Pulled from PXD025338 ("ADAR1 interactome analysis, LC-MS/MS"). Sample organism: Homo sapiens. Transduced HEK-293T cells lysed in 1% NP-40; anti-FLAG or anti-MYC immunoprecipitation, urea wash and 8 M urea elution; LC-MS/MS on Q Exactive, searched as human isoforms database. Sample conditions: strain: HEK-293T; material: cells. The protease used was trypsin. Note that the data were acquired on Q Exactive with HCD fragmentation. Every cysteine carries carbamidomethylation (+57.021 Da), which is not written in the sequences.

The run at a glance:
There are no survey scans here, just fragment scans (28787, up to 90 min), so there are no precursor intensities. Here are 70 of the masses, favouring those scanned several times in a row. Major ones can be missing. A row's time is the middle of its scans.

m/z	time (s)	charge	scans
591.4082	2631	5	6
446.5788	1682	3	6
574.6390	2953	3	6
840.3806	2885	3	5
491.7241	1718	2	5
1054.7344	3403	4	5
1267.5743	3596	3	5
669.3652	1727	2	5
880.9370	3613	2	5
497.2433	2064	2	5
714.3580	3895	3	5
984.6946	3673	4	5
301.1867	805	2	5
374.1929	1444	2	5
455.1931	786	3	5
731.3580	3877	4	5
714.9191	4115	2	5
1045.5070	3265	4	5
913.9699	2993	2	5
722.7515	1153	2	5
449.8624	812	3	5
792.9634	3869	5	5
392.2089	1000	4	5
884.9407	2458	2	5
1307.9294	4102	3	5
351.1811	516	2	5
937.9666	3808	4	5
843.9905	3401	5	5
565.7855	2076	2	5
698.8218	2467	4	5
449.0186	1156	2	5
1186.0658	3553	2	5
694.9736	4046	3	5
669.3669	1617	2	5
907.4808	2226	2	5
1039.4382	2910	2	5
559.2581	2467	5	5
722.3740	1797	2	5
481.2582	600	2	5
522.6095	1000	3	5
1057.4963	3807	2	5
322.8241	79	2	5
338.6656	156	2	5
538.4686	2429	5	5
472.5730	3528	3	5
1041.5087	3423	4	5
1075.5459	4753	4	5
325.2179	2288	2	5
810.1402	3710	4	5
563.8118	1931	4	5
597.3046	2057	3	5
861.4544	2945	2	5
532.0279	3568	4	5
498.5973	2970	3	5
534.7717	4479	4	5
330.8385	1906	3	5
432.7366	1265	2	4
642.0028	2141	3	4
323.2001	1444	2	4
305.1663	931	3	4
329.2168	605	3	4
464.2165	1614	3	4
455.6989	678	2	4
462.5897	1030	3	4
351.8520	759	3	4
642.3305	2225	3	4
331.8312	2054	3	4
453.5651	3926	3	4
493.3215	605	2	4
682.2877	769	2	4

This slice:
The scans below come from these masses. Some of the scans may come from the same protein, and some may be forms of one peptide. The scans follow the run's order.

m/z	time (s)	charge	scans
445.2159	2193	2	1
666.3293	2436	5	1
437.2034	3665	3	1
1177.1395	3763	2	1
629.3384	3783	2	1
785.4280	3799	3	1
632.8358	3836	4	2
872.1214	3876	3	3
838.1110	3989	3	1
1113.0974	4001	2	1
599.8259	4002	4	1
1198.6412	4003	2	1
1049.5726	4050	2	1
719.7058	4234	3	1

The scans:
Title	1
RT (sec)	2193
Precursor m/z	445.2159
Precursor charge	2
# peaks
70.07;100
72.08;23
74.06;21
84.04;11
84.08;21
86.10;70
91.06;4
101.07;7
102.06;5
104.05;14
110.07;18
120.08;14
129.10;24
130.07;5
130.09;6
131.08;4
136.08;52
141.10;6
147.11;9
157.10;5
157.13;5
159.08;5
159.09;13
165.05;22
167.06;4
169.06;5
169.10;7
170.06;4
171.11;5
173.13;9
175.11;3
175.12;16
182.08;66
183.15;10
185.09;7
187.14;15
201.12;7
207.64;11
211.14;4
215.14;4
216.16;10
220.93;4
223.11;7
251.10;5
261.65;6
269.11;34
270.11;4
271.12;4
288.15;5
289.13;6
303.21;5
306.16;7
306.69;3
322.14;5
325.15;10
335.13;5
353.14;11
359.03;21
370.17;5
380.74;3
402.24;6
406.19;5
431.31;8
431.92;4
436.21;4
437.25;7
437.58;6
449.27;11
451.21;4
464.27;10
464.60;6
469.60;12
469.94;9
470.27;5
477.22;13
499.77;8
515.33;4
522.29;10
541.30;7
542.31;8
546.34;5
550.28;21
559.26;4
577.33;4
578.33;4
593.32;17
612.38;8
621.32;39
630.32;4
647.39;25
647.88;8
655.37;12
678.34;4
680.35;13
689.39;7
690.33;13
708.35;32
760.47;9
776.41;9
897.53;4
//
Hits:
#1 MRYVASY: 0.95
Identified fragments: 182.08 -> y1; 136.08 -> immonium Y; 621.32 -> b5; 269.11 -> y2; 708.35 -> b6; 72.08 -> immonium V; 550.28 -> b4; 593.32 -> a5; 104.05 -> immonium M; 690.33 -> b6-18; 680.35 -> a6; 522.29 -> a4; 288.15 -> b2; 322.14 -> y3-18; 251.10 -> y2-18; 451.21 -> b3; 436.21 -> prec-18^2; 271.12 -> b2-17

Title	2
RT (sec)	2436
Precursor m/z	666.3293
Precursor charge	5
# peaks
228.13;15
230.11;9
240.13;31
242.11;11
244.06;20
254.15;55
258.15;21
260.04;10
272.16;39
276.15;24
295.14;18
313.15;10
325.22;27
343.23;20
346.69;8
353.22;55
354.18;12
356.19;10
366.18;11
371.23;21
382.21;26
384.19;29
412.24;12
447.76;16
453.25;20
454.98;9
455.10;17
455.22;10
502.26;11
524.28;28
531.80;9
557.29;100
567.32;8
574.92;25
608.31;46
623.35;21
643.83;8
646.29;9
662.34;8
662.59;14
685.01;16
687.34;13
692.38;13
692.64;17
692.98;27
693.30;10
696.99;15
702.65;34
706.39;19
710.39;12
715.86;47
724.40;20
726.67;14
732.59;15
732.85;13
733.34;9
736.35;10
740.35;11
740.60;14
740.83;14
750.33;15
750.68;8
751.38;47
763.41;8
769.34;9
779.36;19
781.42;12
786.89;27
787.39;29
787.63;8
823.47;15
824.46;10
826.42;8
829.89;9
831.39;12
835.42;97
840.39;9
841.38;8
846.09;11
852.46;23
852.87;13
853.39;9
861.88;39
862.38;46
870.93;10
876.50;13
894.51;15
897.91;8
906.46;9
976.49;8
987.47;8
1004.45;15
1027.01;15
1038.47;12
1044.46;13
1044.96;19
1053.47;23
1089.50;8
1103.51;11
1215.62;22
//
Hits: none found

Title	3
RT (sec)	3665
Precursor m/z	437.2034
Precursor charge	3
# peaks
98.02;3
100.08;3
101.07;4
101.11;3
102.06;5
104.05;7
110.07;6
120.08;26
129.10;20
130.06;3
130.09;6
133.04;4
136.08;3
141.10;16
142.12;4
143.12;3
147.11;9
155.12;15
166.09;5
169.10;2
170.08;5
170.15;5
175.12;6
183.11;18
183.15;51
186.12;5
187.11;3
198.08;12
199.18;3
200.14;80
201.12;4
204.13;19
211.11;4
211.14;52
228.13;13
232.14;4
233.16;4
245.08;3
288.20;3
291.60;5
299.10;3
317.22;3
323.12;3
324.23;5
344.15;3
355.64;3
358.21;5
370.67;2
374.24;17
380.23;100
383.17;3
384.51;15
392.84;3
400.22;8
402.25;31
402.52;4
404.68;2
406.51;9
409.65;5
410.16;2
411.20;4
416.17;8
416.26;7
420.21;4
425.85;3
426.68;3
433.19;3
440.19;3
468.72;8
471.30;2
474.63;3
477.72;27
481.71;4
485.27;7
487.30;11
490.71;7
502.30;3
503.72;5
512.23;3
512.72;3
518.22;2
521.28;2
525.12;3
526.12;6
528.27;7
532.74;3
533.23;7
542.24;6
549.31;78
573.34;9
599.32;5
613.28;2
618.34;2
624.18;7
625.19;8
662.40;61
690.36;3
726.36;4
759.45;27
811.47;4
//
Hits:
#1 NIEDVIAQGIGK, carrying an iron(III) ion in place of three protons (+52.911 Da) at an undetermined site: 0.75
#2 other: 0.25
Identified fragments: 200.14 -> a2; 129.10 -> y1-18; 204.13 -> y2; 374.24 -> y4; 228.13 -> b2; 573.34 -> y6; 147.11 -> y1; 624.18 -> b5; 485.27 -> y5-17; 130.09 -> y1-17; 186.12 -> y2-18; 211.11 -> b2-17; 101.07 -> immonium Q; 525.12 -> b4; 502.30 -> y5; 187.11 -> y2-17; 317.22 -> y3; 101.11 -> immonium K; 532.74 -> y10-18^2

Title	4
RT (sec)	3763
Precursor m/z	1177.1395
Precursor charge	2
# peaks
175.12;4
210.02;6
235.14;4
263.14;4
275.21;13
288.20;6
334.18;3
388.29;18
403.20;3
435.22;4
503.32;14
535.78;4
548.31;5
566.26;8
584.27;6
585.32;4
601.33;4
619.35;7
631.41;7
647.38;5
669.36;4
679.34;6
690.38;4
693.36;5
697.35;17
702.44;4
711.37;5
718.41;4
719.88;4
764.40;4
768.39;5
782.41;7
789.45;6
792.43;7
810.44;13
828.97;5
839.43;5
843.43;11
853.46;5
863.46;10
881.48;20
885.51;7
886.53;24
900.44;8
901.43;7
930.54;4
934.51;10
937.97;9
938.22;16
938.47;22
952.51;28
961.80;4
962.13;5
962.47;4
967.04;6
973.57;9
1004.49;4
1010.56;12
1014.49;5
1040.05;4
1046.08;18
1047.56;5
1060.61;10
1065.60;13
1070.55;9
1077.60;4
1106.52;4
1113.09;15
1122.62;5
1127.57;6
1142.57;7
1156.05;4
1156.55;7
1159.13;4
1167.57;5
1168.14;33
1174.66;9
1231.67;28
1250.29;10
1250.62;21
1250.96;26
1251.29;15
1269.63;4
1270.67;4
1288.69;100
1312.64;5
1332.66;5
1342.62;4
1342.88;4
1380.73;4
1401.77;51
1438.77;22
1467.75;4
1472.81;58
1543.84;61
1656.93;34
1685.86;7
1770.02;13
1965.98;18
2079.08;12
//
Hits:
#1 YVASYLLAALGGNSSPSAKDIKK: 0.99
Identified fragments: 1288.69 -> y13; 1543.84 -> y16; 1472.81 -> y15; 1401.77 -> y14; 1656.93 -> y17; 1168.14 -> prec-18^2; 952.51 -> b9; 1231.67 -> y12; 886.53 -> y8; 881.48 -> b8; 1965.98 -> b20; 1046.08 -> y21^2; 388.29 -> y3; 697.35 -> b6; 503.32 -> y4; 810.44 -> b7; 1065.60 -> b10; 1770.02 -> y18; 275.21 -> y2; 2079.08 -> b21; 1010.56 -> y20^2; 1060.61 -> y10; 934.51 -> b9-18; 863.46 -> b8-18; 1174.66 -> y11; 973.57 -> y9; 566.26 -> b5-18; 792.43 -> b7-18; 885.51 -> y18^2; 631.41 -> y5; 679.34 -> b6-18; 584.27 -> b5; 967.04 -> y19^2; 828.97 -> y17^2; 1122.62 -> b11; 1467.75 -> b15; 669.36 -> a6; 235.14 -> a2; 263.14 -> b2; 1270.67 -> y13-18; 435.22 -> int(ASYL); 1040.05 -> b21^2; 1380.73 -> b14; 403.20 -> b4-18; 334.18 -> b3

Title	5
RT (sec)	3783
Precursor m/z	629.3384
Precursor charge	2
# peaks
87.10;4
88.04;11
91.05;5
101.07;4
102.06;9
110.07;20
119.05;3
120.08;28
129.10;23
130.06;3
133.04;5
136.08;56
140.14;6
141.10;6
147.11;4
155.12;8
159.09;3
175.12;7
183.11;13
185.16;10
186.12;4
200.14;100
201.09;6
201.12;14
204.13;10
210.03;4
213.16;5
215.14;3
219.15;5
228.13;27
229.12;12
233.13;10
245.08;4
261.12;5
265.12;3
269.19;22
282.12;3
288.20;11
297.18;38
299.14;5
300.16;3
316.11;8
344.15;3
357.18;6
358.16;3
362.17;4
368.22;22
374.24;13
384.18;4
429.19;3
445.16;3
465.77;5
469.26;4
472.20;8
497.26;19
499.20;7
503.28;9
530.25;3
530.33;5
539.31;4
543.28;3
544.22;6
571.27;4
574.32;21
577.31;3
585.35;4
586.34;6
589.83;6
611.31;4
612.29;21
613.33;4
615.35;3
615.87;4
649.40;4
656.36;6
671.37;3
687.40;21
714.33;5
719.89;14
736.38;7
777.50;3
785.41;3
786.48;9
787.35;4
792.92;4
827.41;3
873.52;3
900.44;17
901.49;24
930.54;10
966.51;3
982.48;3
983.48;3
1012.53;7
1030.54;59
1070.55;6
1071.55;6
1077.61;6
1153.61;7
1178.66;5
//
Hits:
#1 NIEDVIAQ[+0.9840]GIGK: 0.99
Identified fragments: 200.14 -> a2; 1030.54 -> y10; 228.13 -> b2; 901.49 -> y9; 129.10 -> y1-18; 687.40 -> y7; 574.32 -> y6; 374.24 -> y4; 88.04 -> immonium D; 204.13 -> y2; 102.06 -> immonium E; 786.48 -> y8; 503.28 -> y5; 472.20 -> b4; 1012.53 -> y10-18; 357.18 -> b3; 186.12 -> y2-18; 571.27 -> b5; 147.11 -> y1; 300.16 -> int(Q[+0.9840]GI); 344.15 -> int(EDV); 358.16 -> int(IED)

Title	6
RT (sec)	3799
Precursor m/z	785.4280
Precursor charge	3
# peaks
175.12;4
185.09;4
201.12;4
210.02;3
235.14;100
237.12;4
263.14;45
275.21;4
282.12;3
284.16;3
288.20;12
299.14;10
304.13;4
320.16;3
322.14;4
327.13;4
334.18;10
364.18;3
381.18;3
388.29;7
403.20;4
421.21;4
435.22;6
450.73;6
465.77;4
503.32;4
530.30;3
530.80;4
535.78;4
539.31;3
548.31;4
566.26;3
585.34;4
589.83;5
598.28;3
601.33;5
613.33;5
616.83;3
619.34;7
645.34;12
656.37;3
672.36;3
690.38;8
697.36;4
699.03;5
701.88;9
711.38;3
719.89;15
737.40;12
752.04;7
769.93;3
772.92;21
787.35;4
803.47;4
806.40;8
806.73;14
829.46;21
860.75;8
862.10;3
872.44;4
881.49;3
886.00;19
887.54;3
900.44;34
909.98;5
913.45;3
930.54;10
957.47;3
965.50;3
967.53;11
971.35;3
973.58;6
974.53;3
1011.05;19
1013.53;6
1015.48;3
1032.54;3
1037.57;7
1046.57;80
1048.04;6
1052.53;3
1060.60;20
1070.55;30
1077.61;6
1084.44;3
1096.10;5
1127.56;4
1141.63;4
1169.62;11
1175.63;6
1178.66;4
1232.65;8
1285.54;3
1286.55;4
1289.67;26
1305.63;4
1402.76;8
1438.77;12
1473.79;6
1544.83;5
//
Compared with scan 4, this peptide measures about 1.00 Da heavier. Recurring here: scan 4's b3, b6, b8, y2, y3, y4, y9 and y10. Moved by the same mass: that scan's y11 to 1175.63, y12 to 1232.65, y13 to 1289.67, y14 to 1402.76, y15 to 1473.79.
Hits:
#1 YVASYLLAALGGN[+0.9840]SSPSAKDIKK: 0.99
Identified fragments: 235.14 -> a2; 1046.57 -> y21^2; 263.14 -> b2; 1289.67 -> y13; 772.92 -> y16^2; 829.46 -> y17^2; 1060.60 -> y10; 886.00 -> y18^2; 1011.05 -> y20^2; 645.34 -> y13^2; 737.40 -> y15^2; 967.53 -> y19^2; 334.18 -> b3; 701.88 -> y14^2; 1402.76 -> y14; 1232.65 -> y12; 388.29 -> y3; 1037.57 -> y21-18^2; 1175.63 -> y11; 1473.79 -> y15; 973.58 -> y9; 435.22 -> int(ASYL); 1096.10 -> y22^2; 1544.83 -> y16; 304.13 -> int(ASY-18); 322.14 -> int(ASY); 275.21 -> y2; 403.20 -> b4-18; 530.80 -> y10^2; 421.21 -> b4; 503.32 -> y4; 185.09 -> int(SP); 697.36 -> b6; 566.26 -> b5-18; 616.83 -> y12^2; 881.49 -> b8; 364.18 -> int(SYL)

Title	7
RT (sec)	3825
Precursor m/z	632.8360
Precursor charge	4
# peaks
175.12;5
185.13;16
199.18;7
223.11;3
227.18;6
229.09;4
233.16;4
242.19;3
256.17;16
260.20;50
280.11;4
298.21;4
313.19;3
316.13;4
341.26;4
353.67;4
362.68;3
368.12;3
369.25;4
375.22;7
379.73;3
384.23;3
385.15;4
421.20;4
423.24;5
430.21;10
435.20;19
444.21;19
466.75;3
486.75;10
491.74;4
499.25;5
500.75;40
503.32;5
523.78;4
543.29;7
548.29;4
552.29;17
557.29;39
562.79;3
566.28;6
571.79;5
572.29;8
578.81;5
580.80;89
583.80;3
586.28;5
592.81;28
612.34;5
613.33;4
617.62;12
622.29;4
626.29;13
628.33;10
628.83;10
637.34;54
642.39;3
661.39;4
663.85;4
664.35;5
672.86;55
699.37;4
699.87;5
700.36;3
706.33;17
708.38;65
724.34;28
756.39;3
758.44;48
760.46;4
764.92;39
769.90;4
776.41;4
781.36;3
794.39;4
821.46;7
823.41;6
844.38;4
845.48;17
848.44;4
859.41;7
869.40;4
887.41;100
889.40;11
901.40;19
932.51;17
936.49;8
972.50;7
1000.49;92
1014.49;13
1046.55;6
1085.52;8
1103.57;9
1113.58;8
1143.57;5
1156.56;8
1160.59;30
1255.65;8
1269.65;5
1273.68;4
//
Hits:
#1 M[+15.9949]RYVASYLLAALGGNSSPSAKDIK: 0.99
Identified fragments: 887.41 -> b7; 1000.49 -> b8; 580.80 -> y12^2; 708.38 -> y15^2; 672.86 -> y14^2; 637.34 -> y13^2; 260.20 -> y2; 758.44 -> y7; 500.75 -> b8^2; 764.92 -> y16^2; 557.29 -> b9^2; 1160.59 -> y12; 592.81 -> b10^2; 724.34 -> b6; 444.21 -> b7^2; 435.20 -> b7-18^2; 845.48 -> y8; 932.51 -> y9; 552.29 -> y11^2; 706.33 -> b6-18; 185.13 -> int(LA); 256.17 -> int(LAA); 628.83 -> y13-17^2; 628.33 -> b11^2; 1103.57 -> y11; 1113.58 -> b9; 936.49 -> b8-64; 572.29 -> y12-17^2; 1255.65 -> b11; 972.50 -> a8; 375.22 -> y3; 821.46 -> y17^2; 543.29 -> y11-18^2; 199.18 -> int(LL-28); 859.41 -> a7; 823.41 -> b7-64; 1046.55 -> y10; 227.18 -> int(LL); 566.28 -> b4; 571.79 -> y12-18^2; 1143.57 -> y12-17; 699.87 -> y15-17^2; 499.25 -> int(PSAKD); 423.24 -> y8^2; 503.32 -> y4; 664.35 -> y14-17^2; 699.37 -> y15-18^2; 869.40 -> b7-18; 421.20 -> int(YVAS); 229.09 -> int(GGN); 369.25 -> int(LLAA); 1273.68 -> y13; 316.13 -> int(GGNS); 663.85 -> y14-18^2; 548.29 -> b9-18^2; 523.78 -> y10^2; 661.39 -> y6; 353.67 -> b6-18^2; 491.74 -> b8-18^2; 298.21 -> int(LLA); 362.68 -> b6^2; 379.73 -> y7^2; 242.19 -> y2-18; 384.23 -> int(PSAK); 466.75 -> y9^2; 313.19 -> int(AALG); 583.80 -> b10-18^2

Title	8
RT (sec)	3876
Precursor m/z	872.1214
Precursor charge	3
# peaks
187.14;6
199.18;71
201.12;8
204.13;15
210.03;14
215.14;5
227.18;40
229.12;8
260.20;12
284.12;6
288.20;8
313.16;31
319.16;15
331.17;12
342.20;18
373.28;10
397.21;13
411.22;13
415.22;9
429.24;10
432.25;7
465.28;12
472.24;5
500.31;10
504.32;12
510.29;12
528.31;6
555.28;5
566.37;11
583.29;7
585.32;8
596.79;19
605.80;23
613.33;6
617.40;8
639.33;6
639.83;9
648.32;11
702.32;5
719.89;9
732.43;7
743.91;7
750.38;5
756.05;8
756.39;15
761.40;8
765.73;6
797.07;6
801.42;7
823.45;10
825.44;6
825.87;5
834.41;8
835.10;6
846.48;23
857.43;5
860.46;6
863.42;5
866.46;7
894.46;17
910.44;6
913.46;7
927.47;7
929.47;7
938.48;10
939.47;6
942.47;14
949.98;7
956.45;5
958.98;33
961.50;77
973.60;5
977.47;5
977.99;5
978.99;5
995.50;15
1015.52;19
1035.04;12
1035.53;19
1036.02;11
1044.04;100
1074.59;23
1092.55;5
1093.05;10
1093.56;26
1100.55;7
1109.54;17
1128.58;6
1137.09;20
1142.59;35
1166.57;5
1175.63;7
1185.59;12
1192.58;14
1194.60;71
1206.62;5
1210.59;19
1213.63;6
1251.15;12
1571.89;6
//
Hits:
#1 ILDSVGIEADDDRLNKVISELN[+0.9840]GK: 0.98
Identified fragments: 1044.04 -> y19^2; 1194.60 -> y22^2; 199.18 -> a2; 227.18 -> b2; 958.98 -> y17^2; 1093.56 -> y20^2; 1137.09 -> y21^2; 1035.53 -> y19-17^2; 1015.52 -> y18^2; 342.20 -> b3; 894.46 -> y16^2; 319.16 -> y3; 995.50 -> b10-18; 204.13 -> y2; 411.22 -> b4-18; 510.29 -> b5-18; 1035.04 -> y19-18^2; 1185.59 -> y22-18^2; 1251.15 -> y23^2; 648.32 -> y6; 429.24 -> b4; 500.31 -> a5; 415.22 -> y4-17; 585.32 -> b6; 761.40 -> y7; 201.12 -> int(IS); 229.12 -> int(LD); 866.46 -> prec-17^3; 432.25 -> y4; 743.91 -> y13^2; 949.98 -> y17-18^2; 801.42 -> y14^2; 1128.58 -> y21-17^2; 860.46 -> y8; 528.31 -> b5

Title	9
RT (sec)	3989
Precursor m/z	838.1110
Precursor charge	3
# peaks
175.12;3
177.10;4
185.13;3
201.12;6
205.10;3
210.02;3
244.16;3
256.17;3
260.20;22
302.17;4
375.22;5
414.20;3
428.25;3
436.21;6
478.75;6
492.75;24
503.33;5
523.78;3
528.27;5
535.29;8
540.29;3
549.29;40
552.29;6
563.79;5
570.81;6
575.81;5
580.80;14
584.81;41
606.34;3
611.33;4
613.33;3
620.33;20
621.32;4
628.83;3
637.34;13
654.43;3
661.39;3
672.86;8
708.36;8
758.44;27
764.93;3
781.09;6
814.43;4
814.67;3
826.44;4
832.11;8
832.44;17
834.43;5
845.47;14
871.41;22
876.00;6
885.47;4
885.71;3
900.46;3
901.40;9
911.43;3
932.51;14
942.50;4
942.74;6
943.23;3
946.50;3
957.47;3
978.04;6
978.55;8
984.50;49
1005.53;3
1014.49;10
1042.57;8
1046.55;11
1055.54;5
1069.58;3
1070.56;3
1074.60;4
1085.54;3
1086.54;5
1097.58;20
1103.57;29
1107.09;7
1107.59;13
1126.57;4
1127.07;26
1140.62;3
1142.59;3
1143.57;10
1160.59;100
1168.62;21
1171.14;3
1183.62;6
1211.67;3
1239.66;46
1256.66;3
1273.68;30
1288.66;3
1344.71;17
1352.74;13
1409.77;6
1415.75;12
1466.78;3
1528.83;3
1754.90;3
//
Relative to scan 7, this peptide measures about 16.00 Da lighter. The peaks in common include scan 7's y11, y11^2, y12, y12^2, y13, y13^2, y14^2 and y16^2. Shifted by that mass, divided by the ion's charge: that scan's b7 to 871.41, b7^2 to 436.21, b8 to 984.50, b8^2 to 492.75, b9 to 1097.58.
Hits:
#1 MRYVASYLLAALGGNSSPSAKDIK: 0.99
Identified fragments: 1160.59 -> y12; 984.50 -> b8; 1239.66 -> b11; 584.81 -> b10^2; 549.29 -> b9^2; 1273.68 -> y13; 1103.57 -> y11; 758.44 -> y7; 1127.07 -> b22^2; 492.75 -> b8^2; 260.20 -> y2; 871.41 -> b7; 1168.62 -> b10; 620.33 -> b11^2; 1097.58 -> b9; 832.44 -> prec-17^3; 1344.71 -> y14; 932.51 -> y9; 845.47 -> y8; 580.80 -> y12^2; 637.34 -> y13^2; 1352.74 -> b12; 1415.75 -> y15; 1046.55 -> y10; 1143.57 -> y12-17; 832.11 -> prec-18^3; 672.86 -> y14^2; 436.21 -> b7^2; 1409.77 -> b13; 1183.62 -> b23^2; 552.29 -> y11^2; 375.22 -> y3; 834.43 -> b16^2; 575.81 -> b10-18^2; 1086.54 -> y11-17; 621.32 -> b5; 611.33 -> b11-18^2; 540.29 -> b9-18^2; 1142.59 -> y12-18; 1754.90 -> b17; 1466.78 -> b14; 185.13 -> int(LA); 1256.66 -> prec^2; 661.39 -> y6; 256.17 -> int(LAA); 523.78 -> y10^2; 628.83 -> y13-17^2; 764.93 -> y16^2; 428.25 -> int(AKDI); 1140.62 -> a10; 1528.83 -> y16

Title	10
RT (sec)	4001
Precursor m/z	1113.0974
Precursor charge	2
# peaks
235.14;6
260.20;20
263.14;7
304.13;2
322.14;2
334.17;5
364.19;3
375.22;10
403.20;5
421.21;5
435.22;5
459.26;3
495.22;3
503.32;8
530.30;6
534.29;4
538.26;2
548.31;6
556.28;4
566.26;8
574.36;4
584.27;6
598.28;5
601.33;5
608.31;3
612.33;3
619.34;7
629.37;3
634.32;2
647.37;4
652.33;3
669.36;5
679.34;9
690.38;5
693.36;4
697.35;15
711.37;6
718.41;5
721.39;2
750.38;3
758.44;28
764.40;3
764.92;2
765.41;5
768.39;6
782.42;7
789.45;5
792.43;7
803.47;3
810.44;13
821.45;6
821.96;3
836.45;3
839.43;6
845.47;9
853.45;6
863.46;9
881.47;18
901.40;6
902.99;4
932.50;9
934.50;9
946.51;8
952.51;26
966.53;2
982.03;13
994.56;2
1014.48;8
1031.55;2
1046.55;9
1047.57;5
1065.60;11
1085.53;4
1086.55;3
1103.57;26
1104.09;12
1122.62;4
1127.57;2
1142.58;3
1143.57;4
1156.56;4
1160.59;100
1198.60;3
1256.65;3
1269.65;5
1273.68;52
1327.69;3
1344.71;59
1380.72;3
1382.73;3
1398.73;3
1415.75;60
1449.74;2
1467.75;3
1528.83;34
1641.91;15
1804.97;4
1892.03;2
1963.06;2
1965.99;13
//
Compared with scan 4, the neutral mass is about 128.08 Da lighter. Shared peaks include scan 4's b7, b8, b9, b10, b11, b14, b15 and b20. Shifted by that mass: scan 4's y5 to 503.32 (y4 here), y8 to 758.44 (y7 here), y9 to 845.47 (y8 here), y10 to 932.50 (y9 here), y12 to 1103.57 (y11 here).
Hits:
#1 YVASYLLAALGGNSSPSAKDIK: 0.99
Identified fragments: 1160.59 -> y12; 1415.75 -> y15; 1344.71 -> y14; 1273.68 -> y13; 1528.83 -> y16; 758.44 -> y7; 1103.57 -> y11; 952.51 -> b9; 260.20 -> y2; 881.47 -> b8; 697.35 -> b6; 1641.91 -> y17; 810.44 -> b7; 1965.99 -> b20; 982.03 -> y20^2; 1104.09 -> prec-18^2; 1065.60 -> b10; 375.22 -> y3; 679.34 -> b6-18; 932.50 -> y9; 1046.55 -> y10; 934.50 -> b9-18; 845.47 -> y8; 863.46 -> b8-18; 566.26 -> b5-18; 503.32 -> y4; 946.51 -> y19^2; 792.43 -> b7-18; 263.14 -> b2; 235.14 -> a2; 584.27 -> b5; 435.22 -> int(ASYL); 669.36 -> a6; 334.17 -> b3; 421.21 -> b4; 403.20 -> b4-18; 1804.97 -> y18; 1143.57 -> y12-17; 902.99 -> y18^2; 1122.62 -> b11; 556.28 -> a5; 574.36 -> y5; 1398.73 -> y15-17; 364.19 -> int(SYL); 1142.58 -> y12-18; 1327.69 -> y14-17; 1086.55 -> y11-17; 612.33 -> int(PSAKDI); 1380.72 -> b14; 1256.65 -> y13-17; 1467.75 -> b15; 322.14 -> int(ASY); 1449.74 -> b15-18; 764.92 -> y16^2; 1892.03 -> y19; 304.13 -> int(ASY-18); 1031.55 -> y21^2; 1963.06 -> y20

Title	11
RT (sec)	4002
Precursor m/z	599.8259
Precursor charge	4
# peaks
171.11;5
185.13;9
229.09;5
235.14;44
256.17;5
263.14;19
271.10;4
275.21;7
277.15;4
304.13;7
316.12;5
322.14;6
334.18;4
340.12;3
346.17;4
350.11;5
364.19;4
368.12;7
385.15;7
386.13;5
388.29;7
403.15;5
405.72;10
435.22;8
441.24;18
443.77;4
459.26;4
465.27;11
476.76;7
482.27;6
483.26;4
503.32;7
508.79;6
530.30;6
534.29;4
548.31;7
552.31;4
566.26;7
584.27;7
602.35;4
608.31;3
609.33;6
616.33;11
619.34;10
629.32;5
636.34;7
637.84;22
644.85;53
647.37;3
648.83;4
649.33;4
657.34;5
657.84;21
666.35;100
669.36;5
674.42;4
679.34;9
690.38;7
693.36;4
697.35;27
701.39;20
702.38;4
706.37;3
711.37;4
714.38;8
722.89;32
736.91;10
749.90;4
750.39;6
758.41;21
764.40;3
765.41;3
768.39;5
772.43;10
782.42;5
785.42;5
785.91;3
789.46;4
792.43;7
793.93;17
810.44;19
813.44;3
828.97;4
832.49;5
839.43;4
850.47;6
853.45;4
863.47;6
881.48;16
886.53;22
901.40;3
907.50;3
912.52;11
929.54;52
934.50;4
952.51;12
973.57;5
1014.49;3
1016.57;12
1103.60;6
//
Compared with scan 4, the neutral mass is about 43.01 Da heavier. The peaks in common include that scan's b5, b6, b7, b8, b9, y2, y3 and y4. Shifted by that mass, divided by the ion's charge: scan 4's y5 to 674.42, y8 to 929.54, y9 to 1016.57, y10 to 1103.60, y17^2 to 850.47.
Hits:
#1 YVASYLLAALGGNSSPSAK[+43.0058]DIKK: 0.90
Identified fragments: 666.35 -> y13^2; 929.54 -> y8; 235.14 -> a2; 722.89 -> y14^2; 697.35 -> b6; 637.84 -> y12^2; 758.41 -> y15^2; 657.84 -> y13-17^2; 263.14 -> b2; 810.44 -> b7; 793.93 -> y16^2; 881.48 -> b8; 952.51 -> b9; 1016.57 -> y9; 912.52 -> y8-17; 465.27 -> y8^2; 679.34 -> b6-18; 185.13 -> int(LA); 435.22 -> int(ASYL); 714.38 -> y14-17^2; 388.29 -> y3; 566.26 -> b5-18; 275.21 -> y2; 304.13 -> int(ASY-18); 792.43 -> b7-18; 503.32 -> y4; 584.27 -> b5; 322.14 -> int(ASY); 1103.60 -> y10; 863.47 -> b8-18; 750.39 -> y15-17^2 isotope; 508.79 -> y9^2; 482.27 -> y14^3; 609.33 -> y11^2; 850.47 -> y17^2; 256.17 -> int(LAA); 657.34 -> y13-18^2; 229.09 -> int(GGN); 629.32 -> y12-17^2; 669.36 -> a6; 316.12 -> int(GGNS); 171.11 -> int(VA); 832.49 -> y7; 785.42 -> y16-17^2; 552.31 -> y10^2; 749.90 -> y15-17^2; 334.18 -> b3; 277.15 -> int(YL); 934.50 -> b9-18; 364.19 -> int(SYL); 534.29 -> y21^4; 346.17 -> int(SYL-18); 674.42 -> y5

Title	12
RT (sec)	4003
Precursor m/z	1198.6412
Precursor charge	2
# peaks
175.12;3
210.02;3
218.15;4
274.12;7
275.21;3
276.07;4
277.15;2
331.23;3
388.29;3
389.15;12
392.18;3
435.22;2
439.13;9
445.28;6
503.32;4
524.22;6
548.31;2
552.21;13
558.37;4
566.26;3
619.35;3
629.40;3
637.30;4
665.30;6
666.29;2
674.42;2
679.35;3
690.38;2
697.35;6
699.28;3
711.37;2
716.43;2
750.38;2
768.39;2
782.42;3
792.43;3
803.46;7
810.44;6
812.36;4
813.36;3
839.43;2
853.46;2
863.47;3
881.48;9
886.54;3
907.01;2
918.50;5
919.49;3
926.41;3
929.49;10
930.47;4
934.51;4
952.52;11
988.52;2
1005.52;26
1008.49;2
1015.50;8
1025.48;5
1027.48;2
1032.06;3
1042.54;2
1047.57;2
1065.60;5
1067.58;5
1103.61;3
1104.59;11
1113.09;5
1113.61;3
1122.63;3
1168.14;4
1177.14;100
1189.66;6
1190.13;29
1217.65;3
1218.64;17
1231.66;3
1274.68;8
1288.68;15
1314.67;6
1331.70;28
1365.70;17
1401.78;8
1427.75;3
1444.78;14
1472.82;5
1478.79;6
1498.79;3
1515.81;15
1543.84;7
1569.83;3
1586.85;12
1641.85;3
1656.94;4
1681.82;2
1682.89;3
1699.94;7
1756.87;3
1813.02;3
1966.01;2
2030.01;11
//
Same neutral mass as scan 11, at another charge and at about the same time. Recurring here: that scan's b7, b8, b9, y2, y3, y4, y5 and y10.
Hits:
#1 YVASYLLAALGGNSSPSAK[+43.0058]DIKK: 0.80
#2 other: 0.20
Identified fragments: 1190.13 -> prec-17^2; 1331.70 -> y13; 1515.81 -> y15; 1444.78 -> y14; 1586.85 -> y16; 952.52 -> b9; 881.48 -> b8; 1274.68 -> y12; 1699.94 -> y17; 697.35 -> b6; 1314.67 -> y13-17; 810.44 -> b7; 1065.60 -> b10; 1067.58 -> y21^2; 934.51 -> b9-18; 503.32 -> y4; 679.35 -> b6-18; 1103.61 -> y10; 566.26 -> b5-18; 792.43 -> b7-18; 1498.79 -> y15-17; 275.21 -> y2; 388.29 -> y3; 1032.06 -> y20^2; 1813.02 -> y18; 1122.63 -> b11; 863.47 -> b8-18; 1217.65 -> y11; 1569.83 -> y16-17; 1427.75 -> y14-17; 435.22 -> int(ASYL); 907.01 -> y18^2; 674.42 -> y5

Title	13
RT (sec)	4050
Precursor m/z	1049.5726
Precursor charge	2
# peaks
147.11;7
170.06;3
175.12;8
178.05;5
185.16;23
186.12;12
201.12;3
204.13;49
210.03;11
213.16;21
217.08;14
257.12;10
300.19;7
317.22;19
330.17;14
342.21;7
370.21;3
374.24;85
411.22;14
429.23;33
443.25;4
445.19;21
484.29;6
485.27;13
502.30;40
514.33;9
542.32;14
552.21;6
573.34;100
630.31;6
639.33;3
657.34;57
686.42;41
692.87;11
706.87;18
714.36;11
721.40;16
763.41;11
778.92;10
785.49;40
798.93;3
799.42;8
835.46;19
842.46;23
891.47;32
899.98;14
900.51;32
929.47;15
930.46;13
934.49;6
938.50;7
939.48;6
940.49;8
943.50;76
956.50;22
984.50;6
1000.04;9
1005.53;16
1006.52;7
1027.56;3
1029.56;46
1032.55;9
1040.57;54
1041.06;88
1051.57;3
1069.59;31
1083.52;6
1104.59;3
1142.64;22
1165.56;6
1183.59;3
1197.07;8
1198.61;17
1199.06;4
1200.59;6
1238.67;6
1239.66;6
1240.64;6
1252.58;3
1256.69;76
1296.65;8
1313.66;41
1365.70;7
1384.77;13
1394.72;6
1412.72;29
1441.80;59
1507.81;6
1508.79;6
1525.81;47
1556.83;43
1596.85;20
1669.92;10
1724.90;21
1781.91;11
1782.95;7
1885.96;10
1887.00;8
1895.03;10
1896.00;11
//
Against scan 5, this peptide measures about 840.47 Da heavier. The peaks in common include that scan's y1, y2 and y4.
Hits:
#1 VISELN[+0.9840]GKNIEDVIAQGIGK: 0.99
Identified fragments: 573.34 -> y6; 1041.06 -> prec-17^2; 374.24 -> y4; 1256.69 -> y12; 943.50 -> y18^2; 1441.80 -> y14; 657.34 -> b6; 1040.57 -> prec-18^2; 204.13 -> y2; 1525.81 -> b14; 1029.56 -> y10; 1556.83 -> y15; 686.42 -> y7; 1313.66 -> b12; 502.30 -> y5; 785.49 -> y8; 429.23 -> b4; 891.47 -> b17^2; 900.51 -> y9; 1069.59 -> b10; 1412.72 -> b13; 842.46 -> b8; 185.16 -> a2; 1142.64 -> y11; 956.50 -> b9; 213.16 -> b2; 1724.90 -> b16; 445.19 -> int(SELN[+0.9840]); 1596.85 -> b15; 835.46 -> y16^2; 317.22 -> y3; 706.87 -> b13^2; 721.40 -> y14^2; 542.32 -> b5; 411.22 -> b4-18; 217.08 -> int(SE); 899.98 -> y17^2; 330.17 -> int(ISE); 485.27 -> y5-17; 1384.77 -> y13; 186.12 -> y2-18; 714.36 -> b7; 763.41 -> b14^2; 1781.91 -> b17; 778.92 -> y15^2; 1885.96 -> y18; 257.12 -> int(AQG); 1895.03 -> b18; 1669.92 -> y16; 514.33 -> a5; 1000.04 -> y19^2; 147.11 -> y1; 300.19 -> b3; 938.50 -> b9-18; 1394.72 -> b13-18; 934.49 -> y18-18^2; 1508.79 -> b14-17; 1239.66 -> y12-17; 1238.67 -> y12-18; 1507.81 -> b14-18; 939.48 -> b9-17; 1051.57 -> b10-18; 639.33 -> b6-18; 798.93 -> b15^2; 201.12 -> int(IS); 370.21 -> int(IAQG)

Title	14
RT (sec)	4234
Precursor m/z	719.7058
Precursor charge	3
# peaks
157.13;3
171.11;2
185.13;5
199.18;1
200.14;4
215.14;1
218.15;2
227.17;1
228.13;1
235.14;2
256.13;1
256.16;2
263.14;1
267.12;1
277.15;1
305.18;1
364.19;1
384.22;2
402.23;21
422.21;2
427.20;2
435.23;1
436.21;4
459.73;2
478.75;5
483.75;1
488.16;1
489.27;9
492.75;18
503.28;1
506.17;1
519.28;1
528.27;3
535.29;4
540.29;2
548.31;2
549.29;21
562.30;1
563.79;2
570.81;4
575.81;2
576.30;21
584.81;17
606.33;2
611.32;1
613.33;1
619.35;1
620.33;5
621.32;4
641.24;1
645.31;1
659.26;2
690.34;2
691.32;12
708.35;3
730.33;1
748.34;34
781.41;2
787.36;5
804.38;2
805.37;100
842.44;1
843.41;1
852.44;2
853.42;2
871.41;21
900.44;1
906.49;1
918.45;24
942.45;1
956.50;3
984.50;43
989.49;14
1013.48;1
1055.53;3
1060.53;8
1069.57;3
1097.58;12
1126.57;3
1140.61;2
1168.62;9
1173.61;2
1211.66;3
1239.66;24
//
Compared with scan 9, this peptide measures about 355.22 Da lighter. Recurring here: that scan's b8, b8^2, b9, b9^2, b10, b10^2, b11 and b11^2. Shifted by that mass, divided by the ion's charge: that scan's y10 to 691.32 (y7 here), y11 to 748.34 (y8 here), y12 to 805.37 (y9 here), y13 to 918.45 (y10 here), y13^2 to 459.73 (y10^2 here).
Hits:
#1 MRYVASYLLAALGGN[+0.9840]SSPSAK: 0.98
Identified fragments: 805.37 -> y9; 984.50 -> b8; 748.34 -> y8; 918.45 -> y10; 1239.66 -> b11; 871.41 -> b7; 549.29 -> b9^2; 576.30 -> y6; 402.23 -> y4; 492.75 -> b8^2; 584.81 -> b10^2; 989.49 -> y11; 691.32 -> y7; 1097.58 -> b9; 489.27 -> y5; 1168.62 -> b10; 1060.53 -> y12; 185.13 -> int(LA); 620.33 -> b11^2; 787.36 -> y9-18; 436.21 -> b7^2; 200.14 -> y2-18; 621.32 -> b5; 157.13 -> int(LA-28); 1211.66 -> a11; 956.50 -> a8; 708.35 -> b6; 540.29 -> b9-18^2; 256.16 -> int(LAA); 575.81 -> b10-18^2; 427.20 -> b7-18^2; 459.73 -> y10^2; 1173.61 -> y13; 384.22 -> y4-18; 218.15 -> y2; 690.34 -> b6-18; 171.11 -> int(VA); 235.14 -> int(YV-28); 305.18 -> y3; 263.14 -> int(YV); 730.33 -> y8-18; 483.75 -> b8-18^2; 900.44 -> y10-18; 227.17 -> int(LL); 228.13 -> int(LGG); 435.23 -> int(ASYL); 843.41 -> a7; 277.15 -> int(YL); 364.19 -> int(SYL); 611.32 -> b11-18^2; 256.13 -> int(PSA); 199.18 -> int(LL-28)

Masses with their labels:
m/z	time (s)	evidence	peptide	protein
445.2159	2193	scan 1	MRYVASY	RPLP2
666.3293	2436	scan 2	no label	-
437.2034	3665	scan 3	NIEDVIAQGIGK and an iron(III) ion in place of three protons (+52.911 Da), position not fixed by the fragments (uncertain)	RPLP2, if the peptide is right
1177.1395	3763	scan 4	YVASYLLAALGGNSSPSAKDIKK	RPLP2
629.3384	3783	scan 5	NIEDVIAQ[+0.9840]GIGK	RPLP2
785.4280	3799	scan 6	YVASYLLAALGGN[+0.9840]SSPSAKDIKK	RPLP2
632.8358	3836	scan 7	M[+15.9949]RYVASYLLAALGGNSSPSAKDIK	RPLP2
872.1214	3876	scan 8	ILDSVGIEADDDRLNKVISELN[+0.9840]GK	RPLP2
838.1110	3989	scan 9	MRYVASYLLAALGGNSSPSAKDIK	RPLP2
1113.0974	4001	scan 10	YVASYLLAALGGNSSPSAKDIK	RPLP2
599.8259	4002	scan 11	YVASYLLAALGGNSSPSAK[+43.0058]DIKK	RPLP2
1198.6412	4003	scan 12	YVASYLLAALGGNSSPSAK[+43.0058]DIKK (uncertain)	RPLP2, if the peptide is right
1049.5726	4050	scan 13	VISELN[+0.9840]GKNIEDVIAQGIGK	RPLP2
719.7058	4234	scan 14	MRYVASYLLAALGGN[+0.9840]SSPSAK	RPLP2

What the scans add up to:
- Scans 1, 4, 5, 6, 7, 8, 9, 10, 11, 13 and 14: 8 peptides of Large ribosomal subunit protein P2 (RPLP2, P05387). These scans cover residues 1-61 of its 115 residues. Scans 3 and 12 may belong here too.